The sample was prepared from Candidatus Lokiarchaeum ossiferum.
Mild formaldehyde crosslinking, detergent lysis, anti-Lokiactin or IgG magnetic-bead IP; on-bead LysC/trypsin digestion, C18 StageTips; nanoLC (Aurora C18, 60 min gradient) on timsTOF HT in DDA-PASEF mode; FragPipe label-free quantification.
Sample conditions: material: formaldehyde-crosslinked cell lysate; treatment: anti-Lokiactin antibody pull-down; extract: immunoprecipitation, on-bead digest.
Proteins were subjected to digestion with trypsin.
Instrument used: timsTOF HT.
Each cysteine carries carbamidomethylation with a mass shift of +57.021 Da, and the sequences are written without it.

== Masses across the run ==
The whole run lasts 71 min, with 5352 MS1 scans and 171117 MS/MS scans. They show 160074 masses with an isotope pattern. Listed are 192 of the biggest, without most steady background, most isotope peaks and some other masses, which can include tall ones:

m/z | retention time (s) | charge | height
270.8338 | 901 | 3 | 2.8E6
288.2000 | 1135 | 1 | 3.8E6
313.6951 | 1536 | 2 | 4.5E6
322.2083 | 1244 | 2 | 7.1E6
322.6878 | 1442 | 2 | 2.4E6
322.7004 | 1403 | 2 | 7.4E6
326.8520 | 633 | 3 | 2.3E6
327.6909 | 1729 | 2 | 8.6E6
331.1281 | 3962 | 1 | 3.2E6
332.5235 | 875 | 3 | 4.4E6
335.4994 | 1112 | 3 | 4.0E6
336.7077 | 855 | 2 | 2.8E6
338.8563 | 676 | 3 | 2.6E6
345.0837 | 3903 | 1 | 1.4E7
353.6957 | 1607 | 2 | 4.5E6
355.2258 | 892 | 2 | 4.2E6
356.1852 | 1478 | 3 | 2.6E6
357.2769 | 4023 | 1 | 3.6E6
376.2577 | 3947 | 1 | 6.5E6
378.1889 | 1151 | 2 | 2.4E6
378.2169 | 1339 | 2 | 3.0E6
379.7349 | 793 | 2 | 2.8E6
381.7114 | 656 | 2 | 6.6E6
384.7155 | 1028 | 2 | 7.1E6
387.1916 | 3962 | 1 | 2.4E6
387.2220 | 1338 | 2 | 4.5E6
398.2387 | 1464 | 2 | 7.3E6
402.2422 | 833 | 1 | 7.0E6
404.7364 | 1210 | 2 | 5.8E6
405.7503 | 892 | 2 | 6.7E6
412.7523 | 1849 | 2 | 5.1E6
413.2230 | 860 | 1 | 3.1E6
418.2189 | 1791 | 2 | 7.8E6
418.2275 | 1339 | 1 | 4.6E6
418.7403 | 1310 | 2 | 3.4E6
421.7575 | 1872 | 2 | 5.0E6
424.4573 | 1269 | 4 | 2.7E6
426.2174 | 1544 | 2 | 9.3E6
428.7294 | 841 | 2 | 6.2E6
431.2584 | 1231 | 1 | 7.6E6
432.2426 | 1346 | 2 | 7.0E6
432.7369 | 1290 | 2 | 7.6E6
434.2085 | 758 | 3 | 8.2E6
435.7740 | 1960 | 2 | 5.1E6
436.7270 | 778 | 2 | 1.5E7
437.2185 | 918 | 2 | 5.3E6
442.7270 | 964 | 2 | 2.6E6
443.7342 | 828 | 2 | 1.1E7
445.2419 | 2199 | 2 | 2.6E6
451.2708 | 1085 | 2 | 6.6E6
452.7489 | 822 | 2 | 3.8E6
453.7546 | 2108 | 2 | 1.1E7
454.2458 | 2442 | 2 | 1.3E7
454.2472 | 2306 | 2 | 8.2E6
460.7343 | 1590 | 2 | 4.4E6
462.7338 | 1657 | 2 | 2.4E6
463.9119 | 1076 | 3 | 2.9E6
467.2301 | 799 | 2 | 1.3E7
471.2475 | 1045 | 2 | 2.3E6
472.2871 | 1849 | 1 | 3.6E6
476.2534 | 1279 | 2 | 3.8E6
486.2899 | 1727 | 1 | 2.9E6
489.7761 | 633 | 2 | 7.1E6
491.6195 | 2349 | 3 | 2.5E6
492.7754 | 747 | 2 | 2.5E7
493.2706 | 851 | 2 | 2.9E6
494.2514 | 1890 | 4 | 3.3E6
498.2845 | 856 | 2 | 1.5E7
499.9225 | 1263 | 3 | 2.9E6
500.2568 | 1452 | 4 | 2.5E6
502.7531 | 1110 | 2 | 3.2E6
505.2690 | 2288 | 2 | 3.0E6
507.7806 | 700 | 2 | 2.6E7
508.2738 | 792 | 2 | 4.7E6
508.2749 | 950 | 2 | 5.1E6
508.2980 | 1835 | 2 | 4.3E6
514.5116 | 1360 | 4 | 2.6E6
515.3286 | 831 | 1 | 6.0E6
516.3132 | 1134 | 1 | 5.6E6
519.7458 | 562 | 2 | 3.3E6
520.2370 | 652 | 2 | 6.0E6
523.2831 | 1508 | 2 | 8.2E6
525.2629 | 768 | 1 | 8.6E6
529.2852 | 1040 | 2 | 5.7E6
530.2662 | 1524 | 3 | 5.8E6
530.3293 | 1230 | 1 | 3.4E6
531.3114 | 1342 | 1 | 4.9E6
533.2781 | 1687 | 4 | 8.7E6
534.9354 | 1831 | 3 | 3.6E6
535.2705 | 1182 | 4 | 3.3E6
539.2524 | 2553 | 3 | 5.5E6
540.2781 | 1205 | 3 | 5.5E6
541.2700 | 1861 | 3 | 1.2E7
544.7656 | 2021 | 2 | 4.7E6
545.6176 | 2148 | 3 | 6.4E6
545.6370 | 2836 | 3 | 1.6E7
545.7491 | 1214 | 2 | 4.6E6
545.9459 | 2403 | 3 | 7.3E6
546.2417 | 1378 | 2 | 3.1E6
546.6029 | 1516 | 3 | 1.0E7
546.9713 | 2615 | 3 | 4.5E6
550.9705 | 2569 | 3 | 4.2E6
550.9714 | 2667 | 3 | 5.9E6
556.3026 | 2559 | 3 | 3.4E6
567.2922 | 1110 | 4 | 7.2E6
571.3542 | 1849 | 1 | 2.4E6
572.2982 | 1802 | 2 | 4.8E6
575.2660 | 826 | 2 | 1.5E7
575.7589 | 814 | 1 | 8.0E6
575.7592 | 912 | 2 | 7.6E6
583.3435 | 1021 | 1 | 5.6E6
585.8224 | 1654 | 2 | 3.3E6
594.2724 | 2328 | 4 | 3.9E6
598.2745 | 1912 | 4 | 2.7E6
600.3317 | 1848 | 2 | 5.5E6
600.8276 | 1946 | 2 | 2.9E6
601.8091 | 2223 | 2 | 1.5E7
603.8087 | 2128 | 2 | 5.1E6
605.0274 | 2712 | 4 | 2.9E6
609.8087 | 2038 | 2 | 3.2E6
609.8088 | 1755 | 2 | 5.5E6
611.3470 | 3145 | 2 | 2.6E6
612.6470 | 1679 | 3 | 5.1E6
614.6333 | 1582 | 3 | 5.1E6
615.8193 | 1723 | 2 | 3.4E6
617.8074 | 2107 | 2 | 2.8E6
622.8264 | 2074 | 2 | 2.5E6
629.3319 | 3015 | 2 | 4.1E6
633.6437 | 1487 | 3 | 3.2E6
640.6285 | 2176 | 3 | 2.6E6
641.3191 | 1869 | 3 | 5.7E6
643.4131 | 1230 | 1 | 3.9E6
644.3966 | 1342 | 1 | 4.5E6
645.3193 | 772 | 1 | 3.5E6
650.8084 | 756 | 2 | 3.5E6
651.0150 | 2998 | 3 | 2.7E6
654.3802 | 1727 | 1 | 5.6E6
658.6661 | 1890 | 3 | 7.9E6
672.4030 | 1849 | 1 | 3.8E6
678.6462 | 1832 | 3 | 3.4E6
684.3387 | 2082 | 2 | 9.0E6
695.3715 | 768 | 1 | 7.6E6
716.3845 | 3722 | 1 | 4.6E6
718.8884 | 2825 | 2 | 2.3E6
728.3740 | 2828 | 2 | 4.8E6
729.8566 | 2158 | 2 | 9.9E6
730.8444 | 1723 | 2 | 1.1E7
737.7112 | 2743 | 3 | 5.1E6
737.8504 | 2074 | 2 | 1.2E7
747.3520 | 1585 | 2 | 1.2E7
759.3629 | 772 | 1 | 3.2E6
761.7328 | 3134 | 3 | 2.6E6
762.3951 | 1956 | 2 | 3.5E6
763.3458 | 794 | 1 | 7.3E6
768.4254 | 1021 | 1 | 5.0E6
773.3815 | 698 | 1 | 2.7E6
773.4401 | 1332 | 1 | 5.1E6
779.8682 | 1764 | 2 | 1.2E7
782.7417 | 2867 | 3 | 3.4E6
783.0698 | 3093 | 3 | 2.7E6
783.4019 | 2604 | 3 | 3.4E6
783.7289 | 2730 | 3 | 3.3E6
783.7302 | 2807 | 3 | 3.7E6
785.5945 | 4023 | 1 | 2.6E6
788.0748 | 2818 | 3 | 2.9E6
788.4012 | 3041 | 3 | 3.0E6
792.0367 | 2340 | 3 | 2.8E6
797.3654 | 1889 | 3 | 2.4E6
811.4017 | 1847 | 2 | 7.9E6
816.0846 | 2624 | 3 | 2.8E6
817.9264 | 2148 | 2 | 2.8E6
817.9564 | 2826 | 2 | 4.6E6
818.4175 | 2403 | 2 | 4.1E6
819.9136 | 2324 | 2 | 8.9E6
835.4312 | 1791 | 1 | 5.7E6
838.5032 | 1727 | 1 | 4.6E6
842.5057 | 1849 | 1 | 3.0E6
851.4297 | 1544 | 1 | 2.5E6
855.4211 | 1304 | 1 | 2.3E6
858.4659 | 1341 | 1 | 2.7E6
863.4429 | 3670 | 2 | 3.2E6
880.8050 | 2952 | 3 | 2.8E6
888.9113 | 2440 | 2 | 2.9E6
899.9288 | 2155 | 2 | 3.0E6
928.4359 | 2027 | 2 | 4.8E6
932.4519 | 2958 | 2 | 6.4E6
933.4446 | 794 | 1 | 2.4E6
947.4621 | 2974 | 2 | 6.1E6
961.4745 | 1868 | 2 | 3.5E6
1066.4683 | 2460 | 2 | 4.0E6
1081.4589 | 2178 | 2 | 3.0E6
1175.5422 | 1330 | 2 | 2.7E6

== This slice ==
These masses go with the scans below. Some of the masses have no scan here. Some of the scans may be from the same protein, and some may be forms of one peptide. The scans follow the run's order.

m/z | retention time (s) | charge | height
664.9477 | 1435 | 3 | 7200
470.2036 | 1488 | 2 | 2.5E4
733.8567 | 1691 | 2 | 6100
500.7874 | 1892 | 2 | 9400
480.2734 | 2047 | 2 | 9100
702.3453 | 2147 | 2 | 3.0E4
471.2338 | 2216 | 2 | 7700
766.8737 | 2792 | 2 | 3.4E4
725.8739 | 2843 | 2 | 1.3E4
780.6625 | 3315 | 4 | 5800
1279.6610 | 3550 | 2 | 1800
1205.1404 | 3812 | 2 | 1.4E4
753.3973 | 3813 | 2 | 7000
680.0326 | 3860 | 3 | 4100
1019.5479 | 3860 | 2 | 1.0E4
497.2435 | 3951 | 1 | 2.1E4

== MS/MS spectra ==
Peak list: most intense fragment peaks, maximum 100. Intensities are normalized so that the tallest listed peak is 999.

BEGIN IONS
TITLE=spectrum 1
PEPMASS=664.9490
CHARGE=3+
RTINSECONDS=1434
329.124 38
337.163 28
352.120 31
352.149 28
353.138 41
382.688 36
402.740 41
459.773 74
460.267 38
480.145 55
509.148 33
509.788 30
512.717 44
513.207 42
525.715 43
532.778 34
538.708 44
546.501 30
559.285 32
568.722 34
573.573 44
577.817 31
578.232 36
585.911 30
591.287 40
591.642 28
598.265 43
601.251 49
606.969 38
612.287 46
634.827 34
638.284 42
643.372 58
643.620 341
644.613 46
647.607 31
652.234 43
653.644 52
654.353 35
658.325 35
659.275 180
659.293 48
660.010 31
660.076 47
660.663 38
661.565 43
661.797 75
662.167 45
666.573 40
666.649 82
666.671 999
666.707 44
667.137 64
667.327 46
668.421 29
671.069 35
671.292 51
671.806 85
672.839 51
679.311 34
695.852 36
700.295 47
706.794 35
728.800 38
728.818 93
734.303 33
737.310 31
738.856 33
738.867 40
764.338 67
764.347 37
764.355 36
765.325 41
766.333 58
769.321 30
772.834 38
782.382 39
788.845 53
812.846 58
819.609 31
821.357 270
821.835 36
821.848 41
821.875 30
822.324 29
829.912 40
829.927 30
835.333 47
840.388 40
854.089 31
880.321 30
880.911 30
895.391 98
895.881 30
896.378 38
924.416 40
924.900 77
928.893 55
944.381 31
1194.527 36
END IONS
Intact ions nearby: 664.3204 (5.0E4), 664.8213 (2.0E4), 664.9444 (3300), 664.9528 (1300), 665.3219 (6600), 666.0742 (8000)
Possible identities:
#1 M[Oxidation]GFNADERSESATSESMK | 0.90
Protein: DUF11 domain-containing protein (NEF87_004105, A0ABY6HWE5)
Interpreted peaks: parent-CH4SO+++ = 643.620 | y15++ = 821.357 | parent-NH3+++ = 659.275 | y13++ = 728.818 | y14++ = 764.338 | y15-NH3++ = 812.846 | y12++ = 671.292 | b9++ = 512.717 | b6 = 652.234 | y11-NH3++ = 598.265 | y8 = 840.388 | y11-H2O = 1194.527 | b13++ = 706.794 | b10-NH3++ = 568.722

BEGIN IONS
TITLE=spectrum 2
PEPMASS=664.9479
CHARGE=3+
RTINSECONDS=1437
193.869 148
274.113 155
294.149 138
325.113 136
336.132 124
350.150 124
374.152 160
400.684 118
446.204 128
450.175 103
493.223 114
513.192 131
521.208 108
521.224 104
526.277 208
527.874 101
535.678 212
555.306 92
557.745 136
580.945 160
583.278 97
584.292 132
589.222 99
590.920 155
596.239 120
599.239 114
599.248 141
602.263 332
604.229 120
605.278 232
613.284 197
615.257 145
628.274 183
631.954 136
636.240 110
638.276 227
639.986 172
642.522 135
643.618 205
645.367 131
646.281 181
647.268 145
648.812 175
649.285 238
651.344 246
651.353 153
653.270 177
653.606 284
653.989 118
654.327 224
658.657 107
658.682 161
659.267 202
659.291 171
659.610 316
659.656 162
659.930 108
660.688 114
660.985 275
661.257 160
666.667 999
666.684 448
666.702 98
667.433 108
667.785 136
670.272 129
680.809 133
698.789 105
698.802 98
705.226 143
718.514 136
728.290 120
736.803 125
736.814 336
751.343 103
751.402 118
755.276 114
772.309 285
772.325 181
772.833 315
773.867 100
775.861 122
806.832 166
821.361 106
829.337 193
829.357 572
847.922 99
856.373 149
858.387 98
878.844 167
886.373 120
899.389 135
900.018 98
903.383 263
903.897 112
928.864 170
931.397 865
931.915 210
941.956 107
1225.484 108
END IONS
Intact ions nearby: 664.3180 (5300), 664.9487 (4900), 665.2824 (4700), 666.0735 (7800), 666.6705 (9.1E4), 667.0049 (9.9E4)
Possible identities:
#1 MGFNADERSESATSESM[Oxidation]K | 0.99
Protein: DUF11 domain-containing protein (NEF87_004105, A0ABY6HWE5)
Interpreted peaks: y17++ = 931.397 | y15++ = 829.357 | y13++ = 736.814 | y16+++ = 602.263 | y14++ isotope = 772.833 | b8-H2O = 903.383 | parent-CH4SO+++ = 643.618 | parent-NH3+++ = 659.267 | y14++ = 772.325 | b15++ = 806.832 | y8 = 856.373 | y2 = 294.149 | b3 = 336.132 | b11-NH3++ = 604.229 | y13-NH3++ = 728.290 | a5 = 493.223 | b6 = 636.240 | b13++ = 698.789 | b5 = 521.224 | b4 = 450.175 | y7-H2O = 751.343

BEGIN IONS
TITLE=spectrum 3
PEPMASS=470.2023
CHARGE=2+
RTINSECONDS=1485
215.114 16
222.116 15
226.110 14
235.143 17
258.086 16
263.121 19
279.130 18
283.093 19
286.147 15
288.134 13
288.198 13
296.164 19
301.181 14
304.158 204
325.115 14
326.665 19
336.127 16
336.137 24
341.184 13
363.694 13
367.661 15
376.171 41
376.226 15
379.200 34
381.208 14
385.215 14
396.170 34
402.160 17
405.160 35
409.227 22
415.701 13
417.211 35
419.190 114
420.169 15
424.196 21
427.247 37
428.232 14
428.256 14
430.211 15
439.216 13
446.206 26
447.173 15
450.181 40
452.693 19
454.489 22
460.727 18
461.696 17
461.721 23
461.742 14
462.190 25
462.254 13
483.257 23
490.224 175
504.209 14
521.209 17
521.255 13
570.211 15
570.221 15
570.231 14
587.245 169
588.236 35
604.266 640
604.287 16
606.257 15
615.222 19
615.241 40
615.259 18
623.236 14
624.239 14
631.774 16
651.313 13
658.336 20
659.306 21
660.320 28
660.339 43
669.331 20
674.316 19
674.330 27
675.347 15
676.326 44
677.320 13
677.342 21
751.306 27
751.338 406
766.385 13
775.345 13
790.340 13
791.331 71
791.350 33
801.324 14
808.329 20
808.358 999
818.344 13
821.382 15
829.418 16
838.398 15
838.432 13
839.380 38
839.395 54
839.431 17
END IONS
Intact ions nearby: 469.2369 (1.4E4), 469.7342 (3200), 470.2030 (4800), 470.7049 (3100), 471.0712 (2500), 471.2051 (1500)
Possible identities:
#1 MGFNADER | 0.99
Protein: DUF11 domain-containing protein (NEF87_004105, A0ABY6HWE5)
Interpreted peaks: y7 = 808.358 | y5 = 604.266 | y6 = 751.338 | y2 = 304.158 | y4 = 490.224 | y5-NH3 = 587.245 | y3 = 419.190 | y7-NH3 = 791.331 | y6++ = 376.171 | b4 = 450.181 | y7-NH3++ = 396.170 | b3 = 336.137 | y3-NH3 = 402.160 | parent-NH3++ = 461.696 | b5 = 521.209 | y6-NH3++ = 367.661 | y2-H2O = 286.147 | y7-H2O = 790.340

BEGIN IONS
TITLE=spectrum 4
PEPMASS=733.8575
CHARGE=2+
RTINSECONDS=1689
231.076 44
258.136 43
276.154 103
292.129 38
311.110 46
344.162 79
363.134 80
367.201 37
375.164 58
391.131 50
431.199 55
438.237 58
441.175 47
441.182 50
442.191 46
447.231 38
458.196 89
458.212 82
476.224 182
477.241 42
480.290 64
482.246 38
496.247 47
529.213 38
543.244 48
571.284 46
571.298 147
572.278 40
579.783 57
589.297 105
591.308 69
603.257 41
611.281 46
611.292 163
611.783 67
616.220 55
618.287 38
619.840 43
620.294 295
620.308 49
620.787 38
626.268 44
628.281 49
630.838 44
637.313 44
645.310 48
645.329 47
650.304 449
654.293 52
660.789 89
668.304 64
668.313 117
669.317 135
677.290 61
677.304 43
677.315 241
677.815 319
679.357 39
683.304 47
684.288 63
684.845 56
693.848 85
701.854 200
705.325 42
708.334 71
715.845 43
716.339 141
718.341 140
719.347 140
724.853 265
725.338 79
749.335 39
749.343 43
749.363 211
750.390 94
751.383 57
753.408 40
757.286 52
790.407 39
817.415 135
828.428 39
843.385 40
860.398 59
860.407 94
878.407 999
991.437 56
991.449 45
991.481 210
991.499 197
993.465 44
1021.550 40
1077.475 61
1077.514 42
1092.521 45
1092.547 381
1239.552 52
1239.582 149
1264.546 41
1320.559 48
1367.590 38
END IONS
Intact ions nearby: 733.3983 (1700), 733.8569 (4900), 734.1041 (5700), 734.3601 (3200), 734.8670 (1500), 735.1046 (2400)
Possible identities:
#1 INM[Oxidation]TIEVSSAEEK | 0.99
Protein: DUF11 domain-containing protein (NEF87_004105, A0ABY6HWE5)
Interpreted peaks: y8 = 878.407 | y6 = 650.304 | y10 = 1092.547 | y12++ isotope = 677.815 | y11++ = 620.294 | parent-H2O++ = 724.853 | y12++ = 677.315 | y7 = 749.363 | b9 = 991.481 | parent-CH4SO++ = 701.854 | y9 = 991.499 | b4 = 476.224 | y11-H2O++ = 611.292 | y11 = 1239.582 | b6 = 718.341 | b7 = 817.415 | b5 = 589.297 | y2 = 276.154 | b4-H2O = 458.212 | NM[Oxidation]T internal = 363.134 | parent-NH3++ = 725.338 | y11-NH3++ = 611.783 | y12-H2O++ = 668.304 | y8-H2O = 860.398 | b3 = 375.164 | y8-NH3++ = 431.199 | y9++ = 496.247 | b5-H2O = 571.284 | b5-NH3 = 572.278

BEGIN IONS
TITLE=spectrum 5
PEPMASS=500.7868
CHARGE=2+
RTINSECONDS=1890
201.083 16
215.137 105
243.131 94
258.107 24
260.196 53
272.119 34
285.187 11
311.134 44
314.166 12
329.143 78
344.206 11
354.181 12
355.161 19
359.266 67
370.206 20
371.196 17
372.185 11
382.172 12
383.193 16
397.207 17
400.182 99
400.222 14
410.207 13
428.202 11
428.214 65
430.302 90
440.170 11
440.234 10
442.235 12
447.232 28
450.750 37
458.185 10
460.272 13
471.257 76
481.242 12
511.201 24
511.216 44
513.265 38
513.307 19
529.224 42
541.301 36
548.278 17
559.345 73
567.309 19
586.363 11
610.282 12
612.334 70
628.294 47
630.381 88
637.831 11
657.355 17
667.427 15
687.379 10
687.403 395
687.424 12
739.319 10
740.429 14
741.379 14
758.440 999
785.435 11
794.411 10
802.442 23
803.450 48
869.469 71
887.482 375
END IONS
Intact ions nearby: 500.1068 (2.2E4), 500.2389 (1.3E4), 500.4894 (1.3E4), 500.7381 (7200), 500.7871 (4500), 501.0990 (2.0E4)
Possible identities:
#1 LEAGAEAVLK | 0.99
Protein: DUF11 domain-containing protein (NEF87_004105, A0ABY6HWE5)
Interpreted peaks: y8 = 758.440 | y7 = 687.403 | y9 = 887.482 | a2 = 215.137 | b2 = 243.131 | y4 = 430.302 | y6 = 630.381 | EAGA internal = 329.143 | y5 = 559.345 | y9-H2O = 869.469 | y3 = 359.266 | y2 = 260.196 | EAG internal = 258.107 | b4 = 371.196 | y8-H2O = 740.429 | b8 = 741.379 | b5 = 442.235 | b3 = 314.166 | y7++ = 344.206

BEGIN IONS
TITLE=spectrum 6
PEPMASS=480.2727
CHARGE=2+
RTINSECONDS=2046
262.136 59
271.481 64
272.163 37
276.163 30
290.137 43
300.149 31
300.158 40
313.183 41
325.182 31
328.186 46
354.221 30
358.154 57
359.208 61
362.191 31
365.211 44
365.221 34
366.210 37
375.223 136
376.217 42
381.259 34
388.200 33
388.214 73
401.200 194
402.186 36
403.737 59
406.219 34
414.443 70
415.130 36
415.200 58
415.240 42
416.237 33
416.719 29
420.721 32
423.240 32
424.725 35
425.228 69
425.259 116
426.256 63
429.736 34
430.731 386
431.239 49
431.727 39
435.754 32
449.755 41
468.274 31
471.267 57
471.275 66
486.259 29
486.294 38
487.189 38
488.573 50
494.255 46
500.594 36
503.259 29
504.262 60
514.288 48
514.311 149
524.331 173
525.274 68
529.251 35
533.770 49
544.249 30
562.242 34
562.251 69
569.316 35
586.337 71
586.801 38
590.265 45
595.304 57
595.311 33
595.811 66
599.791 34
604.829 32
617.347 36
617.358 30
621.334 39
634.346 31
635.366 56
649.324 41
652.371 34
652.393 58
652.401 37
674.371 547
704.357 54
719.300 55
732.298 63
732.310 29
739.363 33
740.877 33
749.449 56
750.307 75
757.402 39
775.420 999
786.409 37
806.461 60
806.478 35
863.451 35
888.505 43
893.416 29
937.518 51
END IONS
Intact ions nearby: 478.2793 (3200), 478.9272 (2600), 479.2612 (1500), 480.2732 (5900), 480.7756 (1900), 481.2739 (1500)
Possible identities:
#1 AITGIEIDK | 0.99
Protein: DUF11 domain-containing protein (NEF87_004105, A0ABY6HWE5)
Interpreted peaks: y7 = 775.420 | y6 = 674.371 | TGIE internal = 401.200 | y3 = 375.223 | y7++ = 388.214 | y4 = 504.262 | y2 = 262.136 | parent-H2O++ = 471.267 | y8 = 888.505 | y7-H2O = 757.402 | y5 = 617.347 | y8-H2O++ = 435.754 | b4-H2O = 325.182 | y4-H2O = 486.259

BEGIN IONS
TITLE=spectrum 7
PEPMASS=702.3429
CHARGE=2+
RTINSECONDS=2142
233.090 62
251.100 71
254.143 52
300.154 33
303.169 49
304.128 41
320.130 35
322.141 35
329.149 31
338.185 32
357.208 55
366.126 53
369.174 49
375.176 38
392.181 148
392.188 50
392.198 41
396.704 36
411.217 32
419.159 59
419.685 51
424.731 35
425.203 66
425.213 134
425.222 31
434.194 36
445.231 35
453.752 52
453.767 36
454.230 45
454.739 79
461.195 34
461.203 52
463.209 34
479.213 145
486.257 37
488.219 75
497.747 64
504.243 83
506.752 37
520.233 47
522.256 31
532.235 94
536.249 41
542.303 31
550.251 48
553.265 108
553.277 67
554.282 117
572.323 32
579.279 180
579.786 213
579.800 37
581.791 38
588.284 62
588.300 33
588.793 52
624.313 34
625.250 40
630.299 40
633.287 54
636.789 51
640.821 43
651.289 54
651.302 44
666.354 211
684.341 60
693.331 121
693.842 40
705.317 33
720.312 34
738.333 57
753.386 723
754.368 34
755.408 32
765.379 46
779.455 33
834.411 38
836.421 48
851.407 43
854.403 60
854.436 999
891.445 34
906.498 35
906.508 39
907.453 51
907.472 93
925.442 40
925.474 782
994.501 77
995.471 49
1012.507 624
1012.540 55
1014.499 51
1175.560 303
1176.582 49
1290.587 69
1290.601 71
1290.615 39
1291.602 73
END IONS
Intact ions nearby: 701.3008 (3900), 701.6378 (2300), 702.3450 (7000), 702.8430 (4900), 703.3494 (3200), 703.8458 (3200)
Possible identities:
#1 LDYSATSIQSYR | 0.99
Protein: DUF11 domain-containing protein (NEF87_004105, A0ABY6HWE5)
Interpreted peaks: y7 = 854.436 | y8 = 925.474 | y6 = 753.386 | y9 = 1012.507 | y10 = 1175.560 | y10-NH3++ = 579.786 | y5 = 666.354 | y10-H2O++ = 579.279 | b3 = 392.181 | b4 = 479.213 | y3 = 425.213 | parent-H2O++ = 693.331 | b5-H2O = 532.235 | y8-H2O = 907.472 | y9-H2O = 994.501 | y11 isotope = 1291.602 | YS internal = 251.100 | y11 = 1290.601 | y4 = 553.277 | y9-H2O++ = 497.747 | YS-H2O internal = 233.090 | y10++ = 588.284 | b7 = 738.333 | b6-H2O = 633.287 | DYS internal = 366.126 | b4-H2O = 461.203 | y11-H2O++ = 636.789 | y9-NH3 = 995.471 | b5 = 550.251 | y7-H2O = 836.421 | y8-H2O++ = 454.230 | b6 = 651.302 | b8 = 851.407 | YSA-H2O internal = 304.128 | y4-NH3 = 536.249 | parent-NH3++ = 693.842 | y9++ = 506.752 | YSA internal = 322.141 | b7-H2O = 720.312 | y2 = 338.185 | a5 = 522.256

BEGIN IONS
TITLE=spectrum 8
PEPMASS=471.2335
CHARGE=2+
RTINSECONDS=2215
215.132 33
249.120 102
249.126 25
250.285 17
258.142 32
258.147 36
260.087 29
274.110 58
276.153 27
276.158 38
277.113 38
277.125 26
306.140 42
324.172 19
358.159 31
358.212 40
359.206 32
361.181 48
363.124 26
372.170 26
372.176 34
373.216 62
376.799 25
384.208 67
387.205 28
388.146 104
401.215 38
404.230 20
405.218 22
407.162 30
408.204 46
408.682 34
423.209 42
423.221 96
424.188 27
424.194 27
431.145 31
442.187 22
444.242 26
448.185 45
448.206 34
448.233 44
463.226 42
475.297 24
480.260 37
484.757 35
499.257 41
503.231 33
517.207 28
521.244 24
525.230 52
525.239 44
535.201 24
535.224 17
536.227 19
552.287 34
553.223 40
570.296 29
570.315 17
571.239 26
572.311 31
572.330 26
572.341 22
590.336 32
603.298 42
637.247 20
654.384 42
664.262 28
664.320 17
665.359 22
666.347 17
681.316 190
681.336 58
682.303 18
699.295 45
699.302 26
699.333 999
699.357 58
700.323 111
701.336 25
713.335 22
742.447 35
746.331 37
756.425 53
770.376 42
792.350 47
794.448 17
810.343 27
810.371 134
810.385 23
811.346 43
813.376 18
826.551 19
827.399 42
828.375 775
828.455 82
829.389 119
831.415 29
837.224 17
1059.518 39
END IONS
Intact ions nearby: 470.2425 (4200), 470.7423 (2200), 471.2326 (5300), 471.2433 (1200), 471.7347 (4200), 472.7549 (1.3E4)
Possible identities:
#1 LEEFFEK | 0.98
Protein: DUF11 domain-containing protein (NEF87_004105, A0ABY6HWE5)
Interpreted peaks: y5 = 699.333 | y6 = 828.375 | y5-H2O = 681.316 | y6-H2O = 810.371 | y3 = 423.221 | y6-NH3 = 811.346 | y2-H2O = 258.147 | b3 = 372.176 | y4-H2O = 552.287 | y4 = 570.296 | y2 = 276.153 | EFF internal = 424.188 | y3-H2O = 405.218 | y5-NH3 = 682.303

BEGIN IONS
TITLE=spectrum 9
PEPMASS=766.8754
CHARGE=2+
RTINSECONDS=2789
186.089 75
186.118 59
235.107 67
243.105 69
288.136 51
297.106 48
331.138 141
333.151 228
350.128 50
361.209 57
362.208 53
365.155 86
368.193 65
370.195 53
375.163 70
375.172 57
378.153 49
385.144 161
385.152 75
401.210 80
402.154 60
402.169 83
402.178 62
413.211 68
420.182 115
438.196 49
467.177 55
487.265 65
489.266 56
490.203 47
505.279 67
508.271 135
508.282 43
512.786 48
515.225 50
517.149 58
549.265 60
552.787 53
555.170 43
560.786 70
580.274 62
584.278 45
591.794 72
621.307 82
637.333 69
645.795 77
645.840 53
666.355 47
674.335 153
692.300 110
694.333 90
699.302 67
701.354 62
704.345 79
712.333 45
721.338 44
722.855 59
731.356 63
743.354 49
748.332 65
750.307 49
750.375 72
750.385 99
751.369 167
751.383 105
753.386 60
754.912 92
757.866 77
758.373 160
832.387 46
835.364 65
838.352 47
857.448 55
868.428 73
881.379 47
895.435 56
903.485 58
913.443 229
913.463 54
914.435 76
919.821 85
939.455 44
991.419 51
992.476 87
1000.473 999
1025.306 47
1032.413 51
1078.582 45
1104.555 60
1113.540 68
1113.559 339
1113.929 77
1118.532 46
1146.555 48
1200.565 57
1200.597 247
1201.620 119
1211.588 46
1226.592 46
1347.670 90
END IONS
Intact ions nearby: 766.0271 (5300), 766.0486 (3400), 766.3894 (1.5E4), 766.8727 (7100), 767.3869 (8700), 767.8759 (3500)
Possible identities:
#1 ANFSISYNQFVDK | 0.99
Protein: DUF11 domain-containing protein (NEF87_004105, A0ABY6HWE5)
Interpreted peaks: y8 = 1000.473 | y9 = 1113.559 | y10 = 1200.597 | y7 = 913.443 | b3 = 333.151 | parent-NH3++ = 758.373 | y11++ = 674.335 | y4 = 508.271 | b4 = 420.182 | y11 = 1347.670 | parent-H2O++ = 757.866 | b2 = 186.089 | y10-H2O++ = 591.794 | y6 = 750.375 | y12++ = 731.356 | b4-H2O = 402.178 | y12-NH3++ = 722.855 | y3 = 361.209 | y7-H2O = 895.435

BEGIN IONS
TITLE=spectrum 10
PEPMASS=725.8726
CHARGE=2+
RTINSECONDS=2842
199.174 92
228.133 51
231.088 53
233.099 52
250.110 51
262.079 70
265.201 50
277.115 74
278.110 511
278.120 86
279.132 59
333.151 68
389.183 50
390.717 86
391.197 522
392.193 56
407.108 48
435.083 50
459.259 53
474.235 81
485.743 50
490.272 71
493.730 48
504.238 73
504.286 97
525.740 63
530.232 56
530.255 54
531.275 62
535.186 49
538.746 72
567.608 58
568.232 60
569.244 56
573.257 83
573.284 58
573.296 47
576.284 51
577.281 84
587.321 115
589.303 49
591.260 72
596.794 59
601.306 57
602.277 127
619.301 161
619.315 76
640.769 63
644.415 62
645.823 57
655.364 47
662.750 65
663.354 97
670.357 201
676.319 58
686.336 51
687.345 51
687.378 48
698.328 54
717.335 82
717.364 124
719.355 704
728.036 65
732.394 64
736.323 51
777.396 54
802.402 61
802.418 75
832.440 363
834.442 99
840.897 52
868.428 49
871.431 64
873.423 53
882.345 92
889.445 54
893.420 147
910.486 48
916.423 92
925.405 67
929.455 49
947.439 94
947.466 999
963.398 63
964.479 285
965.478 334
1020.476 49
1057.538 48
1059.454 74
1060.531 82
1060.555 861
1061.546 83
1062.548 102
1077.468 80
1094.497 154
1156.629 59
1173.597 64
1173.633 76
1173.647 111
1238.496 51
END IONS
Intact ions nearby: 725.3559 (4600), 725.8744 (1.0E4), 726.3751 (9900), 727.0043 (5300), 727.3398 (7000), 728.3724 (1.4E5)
Possible identities:
#1 YNIIDIGTAEVDK | 0.90
Protein: DUF11 domain-containing protein (NEF87_004105, A0ABY6HWE5)
Interpreted peaks: y9 = 947.466 | y10 = 1060.555 | y7 = 719.355 | b3 = 391.197 | b2 = 278.110 | y8 = 832.440 | b5-NH3 = 602.277 | parent-NH3++ = 717.364 | y11++ = 587.321 | b4 = 504.286 | y9++ = 474.235 | b5 = 619.315 | y11 = 1173.633 | b6 = 732.394 | b8-NH3 = 873.423 | NI internal = 228.133 | y9-H2O = 929.455

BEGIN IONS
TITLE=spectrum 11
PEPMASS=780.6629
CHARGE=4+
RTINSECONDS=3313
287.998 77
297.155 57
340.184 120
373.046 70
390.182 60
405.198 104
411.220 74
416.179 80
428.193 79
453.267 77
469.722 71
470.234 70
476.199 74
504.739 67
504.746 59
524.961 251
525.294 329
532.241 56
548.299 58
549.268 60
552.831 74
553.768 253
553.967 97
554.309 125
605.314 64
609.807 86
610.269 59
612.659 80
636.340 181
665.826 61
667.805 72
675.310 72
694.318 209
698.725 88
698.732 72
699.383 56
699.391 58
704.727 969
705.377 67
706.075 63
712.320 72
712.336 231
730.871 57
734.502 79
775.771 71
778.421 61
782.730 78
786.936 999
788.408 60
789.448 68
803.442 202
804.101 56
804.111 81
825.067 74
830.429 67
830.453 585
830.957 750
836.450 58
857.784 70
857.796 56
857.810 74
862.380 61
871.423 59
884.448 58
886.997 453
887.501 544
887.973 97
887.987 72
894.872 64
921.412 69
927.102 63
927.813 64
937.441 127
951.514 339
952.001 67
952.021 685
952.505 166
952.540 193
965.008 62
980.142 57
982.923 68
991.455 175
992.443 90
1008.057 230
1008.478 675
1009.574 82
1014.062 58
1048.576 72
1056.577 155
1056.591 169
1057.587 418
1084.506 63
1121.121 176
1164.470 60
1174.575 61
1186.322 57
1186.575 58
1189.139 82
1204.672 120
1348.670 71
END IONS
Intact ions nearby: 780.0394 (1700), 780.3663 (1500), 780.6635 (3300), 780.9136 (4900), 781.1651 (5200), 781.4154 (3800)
Possible identities:
#1 YLGNTYPAGAPLEISPIEEPRIPVVHMR | 0.90
Protein: DUF11 domain-containing protein (NEF87_004105, A0ABY6HWE5)
Interpreted peaks: y13++ = 786.936 | y18+++ = 704.727 | y14++ isotope = 830.957 | y16++ isotope = 952.021 | b10 = 1008.478 | y14++ = 830.453 | y15++ isotope = 887.501 | y15++ = 886.997 | y16++ = 951.514 | y13+++ isotope = 525.294 | y13+++ = 524.961 | b6 = 712.336 | y17++ = 1008.057 | b6-H2O = 694.318 | y22+++ = 803.442 | b10-NH3 = 991.455 | y18++ = 1056.591 | b9 = 937.441 | y22++ = 1204.672 | y14+++ = 553.967 | APLE internal = 411.220 | y9++ = 552.831 | y13-NH3++ = 778.421 | b5 = 549.268 | PAGA internal = 297.155 | b5-NH3 = 532.241 | y23+++ = 857.796

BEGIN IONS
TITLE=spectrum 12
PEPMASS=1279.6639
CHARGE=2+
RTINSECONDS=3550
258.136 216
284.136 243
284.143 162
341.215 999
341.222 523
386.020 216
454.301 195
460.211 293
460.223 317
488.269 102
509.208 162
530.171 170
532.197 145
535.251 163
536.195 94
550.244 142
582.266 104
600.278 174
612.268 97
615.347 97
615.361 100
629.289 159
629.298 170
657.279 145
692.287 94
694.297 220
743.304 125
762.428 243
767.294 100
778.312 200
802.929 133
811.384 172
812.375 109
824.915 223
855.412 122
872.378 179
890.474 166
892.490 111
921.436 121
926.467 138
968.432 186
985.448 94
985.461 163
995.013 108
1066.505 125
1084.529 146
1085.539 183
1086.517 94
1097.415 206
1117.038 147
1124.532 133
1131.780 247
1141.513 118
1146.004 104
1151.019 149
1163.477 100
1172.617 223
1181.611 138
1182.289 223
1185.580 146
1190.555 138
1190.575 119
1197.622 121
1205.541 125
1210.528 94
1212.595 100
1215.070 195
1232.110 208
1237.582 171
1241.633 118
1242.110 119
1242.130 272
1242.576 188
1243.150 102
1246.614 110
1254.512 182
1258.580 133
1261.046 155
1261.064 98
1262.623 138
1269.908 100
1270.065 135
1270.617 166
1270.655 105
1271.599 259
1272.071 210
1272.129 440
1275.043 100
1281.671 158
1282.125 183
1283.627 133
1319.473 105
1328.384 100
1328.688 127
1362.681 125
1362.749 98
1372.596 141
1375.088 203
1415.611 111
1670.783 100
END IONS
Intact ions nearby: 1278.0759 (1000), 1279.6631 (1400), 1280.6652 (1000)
Possible identities:
#1 NTGGADLNELVIEETIQSGYIPPK | 0.90
Protein: DUF11 domain-containing protein (NEF87_004105, A0ABY6HWE5)
Interpreted peaks: y3 = 341.215 | y4 = 454.301 | b10-NH3 = 968.432 | b11 isotope = 1085.539 | b9 = 872.378 | b10 = 985.461 | b7 = 629.289 | b11 = 1084.529 | b11-H2O = 1066.505 | b12 = 1197.622 | parent-H2O++ = 1270.655 | b7-NH3 = 612.268

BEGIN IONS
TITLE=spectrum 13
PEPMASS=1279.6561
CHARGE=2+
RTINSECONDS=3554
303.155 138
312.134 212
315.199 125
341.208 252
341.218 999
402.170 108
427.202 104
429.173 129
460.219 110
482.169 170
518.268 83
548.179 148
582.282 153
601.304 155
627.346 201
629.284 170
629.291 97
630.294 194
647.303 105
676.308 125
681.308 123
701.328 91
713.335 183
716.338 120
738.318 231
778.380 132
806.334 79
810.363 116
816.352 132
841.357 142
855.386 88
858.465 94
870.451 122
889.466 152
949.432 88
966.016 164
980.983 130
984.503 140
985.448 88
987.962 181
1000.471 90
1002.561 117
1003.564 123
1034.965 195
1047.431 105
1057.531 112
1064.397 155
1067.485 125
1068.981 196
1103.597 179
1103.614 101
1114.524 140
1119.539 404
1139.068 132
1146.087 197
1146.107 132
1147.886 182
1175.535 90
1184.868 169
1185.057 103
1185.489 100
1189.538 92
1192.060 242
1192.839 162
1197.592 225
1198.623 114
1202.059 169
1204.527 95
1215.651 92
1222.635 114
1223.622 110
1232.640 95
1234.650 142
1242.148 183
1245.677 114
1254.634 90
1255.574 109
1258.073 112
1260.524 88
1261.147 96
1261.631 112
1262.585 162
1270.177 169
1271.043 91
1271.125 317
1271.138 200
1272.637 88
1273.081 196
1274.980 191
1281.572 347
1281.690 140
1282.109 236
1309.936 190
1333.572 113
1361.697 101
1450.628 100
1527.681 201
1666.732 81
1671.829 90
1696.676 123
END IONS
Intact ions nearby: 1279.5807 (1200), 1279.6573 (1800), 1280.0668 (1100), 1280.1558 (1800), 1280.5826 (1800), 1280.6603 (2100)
Same precursor as scan 12 and at about the same time. Shared peaks include that scan's b7, b10 and y3.
Possible identities:
#1 NTGGADLNELVIEETIQSGYIPPK | 0.90
Protein: DUF11 domain-containing protein (NEF87_004105, A0ABY6HWE5)
Interpreted peaks: y3 = 341.218 | b12 = 1197.592 | b4-H2O = 312.134 | parent-NH3++ = 1271.138 | y8 = 889.466 | b11-NH3 = 1067.485 | y9 isotope = 1003.564 | y9 = 1002.561 | y23++ = 1222.635 | y10 = 1103.614 | y12 = 1361.697 | b7 = 629.291 | y11 = 1232.640 | b10 = 985.448

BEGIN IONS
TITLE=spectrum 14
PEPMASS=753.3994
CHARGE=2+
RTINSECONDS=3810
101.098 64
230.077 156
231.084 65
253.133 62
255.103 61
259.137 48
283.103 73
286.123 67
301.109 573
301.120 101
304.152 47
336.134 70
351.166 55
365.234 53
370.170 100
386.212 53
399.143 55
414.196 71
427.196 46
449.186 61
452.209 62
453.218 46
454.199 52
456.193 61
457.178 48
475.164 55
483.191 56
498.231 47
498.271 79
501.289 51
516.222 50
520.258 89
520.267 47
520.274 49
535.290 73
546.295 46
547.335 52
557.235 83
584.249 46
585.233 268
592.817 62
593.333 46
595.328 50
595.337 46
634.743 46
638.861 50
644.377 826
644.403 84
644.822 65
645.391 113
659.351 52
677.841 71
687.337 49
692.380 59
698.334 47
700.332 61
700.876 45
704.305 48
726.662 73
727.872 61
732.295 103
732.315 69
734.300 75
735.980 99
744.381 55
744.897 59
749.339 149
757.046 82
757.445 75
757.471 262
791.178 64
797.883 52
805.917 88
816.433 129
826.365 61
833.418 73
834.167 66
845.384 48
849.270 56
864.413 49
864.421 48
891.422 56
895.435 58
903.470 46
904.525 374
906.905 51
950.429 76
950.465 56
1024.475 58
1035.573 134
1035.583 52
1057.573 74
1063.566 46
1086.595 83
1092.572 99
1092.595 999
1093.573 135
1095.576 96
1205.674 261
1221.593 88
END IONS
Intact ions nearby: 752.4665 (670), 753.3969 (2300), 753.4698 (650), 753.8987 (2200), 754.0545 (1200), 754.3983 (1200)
Possible identities:
#1 DNAIGMFIPGMVIK | 0.99
Protein: DUF11 domain-containing protein (NEF87_004105, A0ABY6HWE5)
Interpreted peaks: y10 = 1092.595 | y6 = 644.377 | y8 = 904.525 | b6-NH3 = 585.233 | y7 = 757.471 | y11 = 1205.674 | b2 = 230.077 | b7 = 749.339 | y9 = 1035.573 | b7-NH3 = 732.295 | b3 = 301.120 | PGMVI internal = 498.271 | b3-H2O = 283.103 | b4 = 414.196 | PGM internal = 286.123 | parent-NH3++ = 744.897 | parent-H2O++ = 744.381 | b5-NH3 = 454.199 | y5 = 547.335 | y12++ = 638.861 | b8-NH3 = 845.384 | b5-H2O = 453.218 | b6-H2O = 584.249

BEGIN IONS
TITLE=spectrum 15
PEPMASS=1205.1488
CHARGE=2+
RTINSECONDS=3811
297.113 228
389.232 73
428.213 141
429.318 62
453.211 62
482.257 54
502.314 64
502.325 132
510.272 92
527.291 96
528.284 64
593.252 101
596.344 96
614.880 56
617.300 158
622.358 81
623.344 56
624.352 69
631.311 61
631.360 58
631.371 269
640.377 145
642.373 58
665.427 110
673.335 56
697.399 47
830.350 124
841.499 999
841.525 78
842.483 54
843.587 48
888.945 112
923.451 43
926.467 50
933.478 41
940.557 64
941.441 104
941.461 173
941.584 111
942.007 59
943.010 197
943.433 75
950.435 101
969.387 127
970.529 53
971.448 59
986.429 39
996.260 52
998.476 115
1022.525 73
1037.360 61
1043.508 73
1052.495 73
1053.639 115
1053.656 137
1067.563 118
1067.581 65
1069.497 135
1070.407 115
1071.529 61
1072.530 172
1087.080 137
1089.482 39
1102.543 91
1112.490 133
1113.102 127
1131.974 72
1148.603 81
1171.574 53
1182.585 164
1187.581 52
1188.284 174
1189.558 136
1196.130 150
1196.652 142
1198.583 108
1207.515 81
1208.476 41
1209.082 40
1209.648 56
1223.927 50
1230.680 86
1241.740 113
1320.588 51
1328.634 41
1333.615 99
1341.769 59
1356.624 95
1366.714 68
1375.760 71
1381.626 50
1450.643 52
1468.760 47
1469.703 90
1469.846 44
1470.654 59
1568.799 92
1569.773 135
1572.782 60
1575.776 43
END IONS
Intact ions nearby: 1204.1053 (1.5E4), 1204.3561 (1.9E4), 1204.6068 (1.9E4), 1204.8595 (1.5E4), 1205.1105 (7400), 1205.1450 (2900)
Possible identities:
#1 EGQIVLGEDGATGELVPLEIIEK | 0.99
Protein: DUF11 domain-containing protein (NEF87_004105, A0ABY6HWE5)
Interpreted peaks: y7 = 841.499 | y5 = 631.371 | b9 = 941.461 | parent-H2O++ = 1196.130 | b6 = 640.377 | parent-NH3++ = 1196.652 | b4 = 428.213 | y9 = 1053.656 | b11 = 1069.497 | y4 = 502.325 | b10 = 998.476 | b5 = 527.291 | b14 = 1356.624 | b16 = 1568.799 | b15 = 1469.703 | b6-H2O = 622.358 | y3 = 389.232 | b11-NH3 = 1052.495 | y8 = 940.557 | y18++ = 942.007 | b6-NH3 = 623.344 | b7 = 697.399 | b9-H2O = 923.451 | y18-NH3++ = 933.478 | a14 = 1328.634

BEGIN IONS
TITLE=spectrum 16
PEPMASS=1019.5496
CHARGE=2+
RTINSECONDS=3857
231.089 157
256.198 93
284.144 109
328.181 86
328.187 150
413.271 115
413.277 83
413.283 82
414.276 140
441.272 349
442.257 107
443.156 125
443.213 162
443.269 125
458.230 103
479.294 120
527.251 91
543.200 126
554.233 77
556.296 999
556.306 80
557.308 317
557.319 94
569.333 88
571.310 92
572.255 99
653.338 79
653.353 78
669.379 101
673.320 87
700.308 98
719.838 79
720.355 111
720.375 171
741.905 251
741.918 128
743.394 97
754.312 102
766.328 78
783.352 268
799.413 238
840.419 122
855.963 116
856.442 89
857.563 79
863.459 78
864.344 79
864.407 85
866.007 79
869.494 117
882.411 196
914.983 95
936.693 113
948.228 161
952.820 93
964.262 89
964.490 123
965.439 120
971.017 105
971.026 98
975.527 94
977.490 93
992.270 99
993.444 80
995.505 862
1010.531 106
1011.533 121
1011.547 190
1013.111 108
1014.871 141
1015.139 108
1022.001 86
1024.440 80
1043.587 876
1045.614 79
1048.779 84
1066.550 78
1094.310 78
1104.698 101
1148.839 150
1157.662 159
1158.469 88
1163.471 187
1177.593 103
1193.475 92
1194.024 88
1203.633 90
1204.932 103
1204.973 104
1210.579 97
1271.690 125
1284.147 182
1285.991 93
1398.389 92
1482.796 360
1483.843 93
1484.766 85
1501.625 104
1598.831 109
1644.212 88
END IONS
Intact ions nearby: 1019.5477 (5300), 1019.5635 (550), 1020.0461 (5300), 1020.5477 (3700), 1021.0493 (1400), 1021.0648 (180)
Possible identities:
#1 VIDIDPNDIPLIASGATWK | 0.90
Protein: DUF11 domain-containing protein (NEF87_004105, A0ABY6HWE5)
Interpreted peaks: b5 = 556.296 | y10 = 1043.587 | b9 = 995.505 | y14 = 1482.796 | b4 = 441.272 | y14++ = 741.905 | y15++ = 799.413 | b8 = 882.411 | y7 = 720.375 | b3 = 328.187 | y12 = 1271.690 | y16++ = 855.963 | parent-H2O++ = 1010.531 | b9-H2O = 977.490 | b8-H2O = 864.407 | a4 = 413.277 | b6 = 653.353

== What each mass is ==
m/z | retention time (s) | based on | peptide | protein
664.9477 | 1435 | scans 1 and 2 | MGFNADERSESATSESM[Oxidation]K | DUF11 domain-containing protein (A0ABY6HWE5)
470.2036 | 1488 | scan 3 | MGFNADER | DUF11 domain-containing protein (A0ABY6HWE5)
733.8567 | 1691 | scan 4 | INM[Oxidation]TIEVSSAEEK | DUF11 domain-containing protein (A0ABY6HWE5)
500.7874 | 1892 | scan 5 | LEAGAEAVLK | DUF11 domain-containing protein (A0ABY6HWE5)
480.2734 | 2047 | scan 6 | AITGIEIDK | DUF11 domain-containing protein (A0ABY6HWE5)
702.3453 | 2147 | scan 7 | LDYSATSIQSYR | DUF11 domain-containing protein (A0ABY6HWE5)
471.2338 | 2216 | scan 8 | LEEFFEK | DUF11 domain-containing protein (A0ABY6HWE5)
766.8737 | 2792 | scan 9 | ANFSISYNQFVDK | DUF11 domain-containing protein (A0ABY6HWE5)
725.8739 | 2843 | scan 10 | YNIIDIGTAEVDK | DUF11 domain-containing protein (A0ABY6HWE5)
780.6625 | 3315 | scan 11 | YLGNTYPAGAPLEISPIEEPRIPVVHMR | DUF11 domain-containing protein (A0ABY6HWE5)
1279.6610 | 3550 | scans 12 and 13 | NTGGADLNELVIEETIQSGYIPPK | DUF11 domain-containing protein (A0ABY6HWE5)
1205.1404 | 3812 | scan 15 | EGQIVLGEDGATGELVPLEIIEK | DUF11 domain-containing protein (A0ABY6HWE5)
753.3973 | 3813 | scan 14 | DNAIGMFIPGMVIK | DUF11 domain-containing protein (A0ABY6HWE5)
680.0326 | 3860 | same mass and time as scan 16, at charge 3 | VIDIDPNDIPLIASGATWK | DUF11 domain-containing protein (A0ABY6HWE5)
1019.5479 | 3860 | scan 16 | VIDIDPNDIPLIASGATWK | DUF11 domain-containing protein (A0ABY6HWE5)
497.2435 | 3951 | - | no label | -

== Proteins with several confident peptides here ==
- Scans 1, 2, 3, 4, 5, 6, 7, 8, 9, 10, 11, 12, 13, 14, 15 and 16: 14 peptides of DUF11 domain-containing protein (NEF87_004105, A0ABY6HWE5). These scans cover residues 5-17, 22-34, 69-75, 89-106, 138-160, 320-342, 357-365, 418-436, 488-499, 511-534, 601-614 and 636-663 of its 764 residues.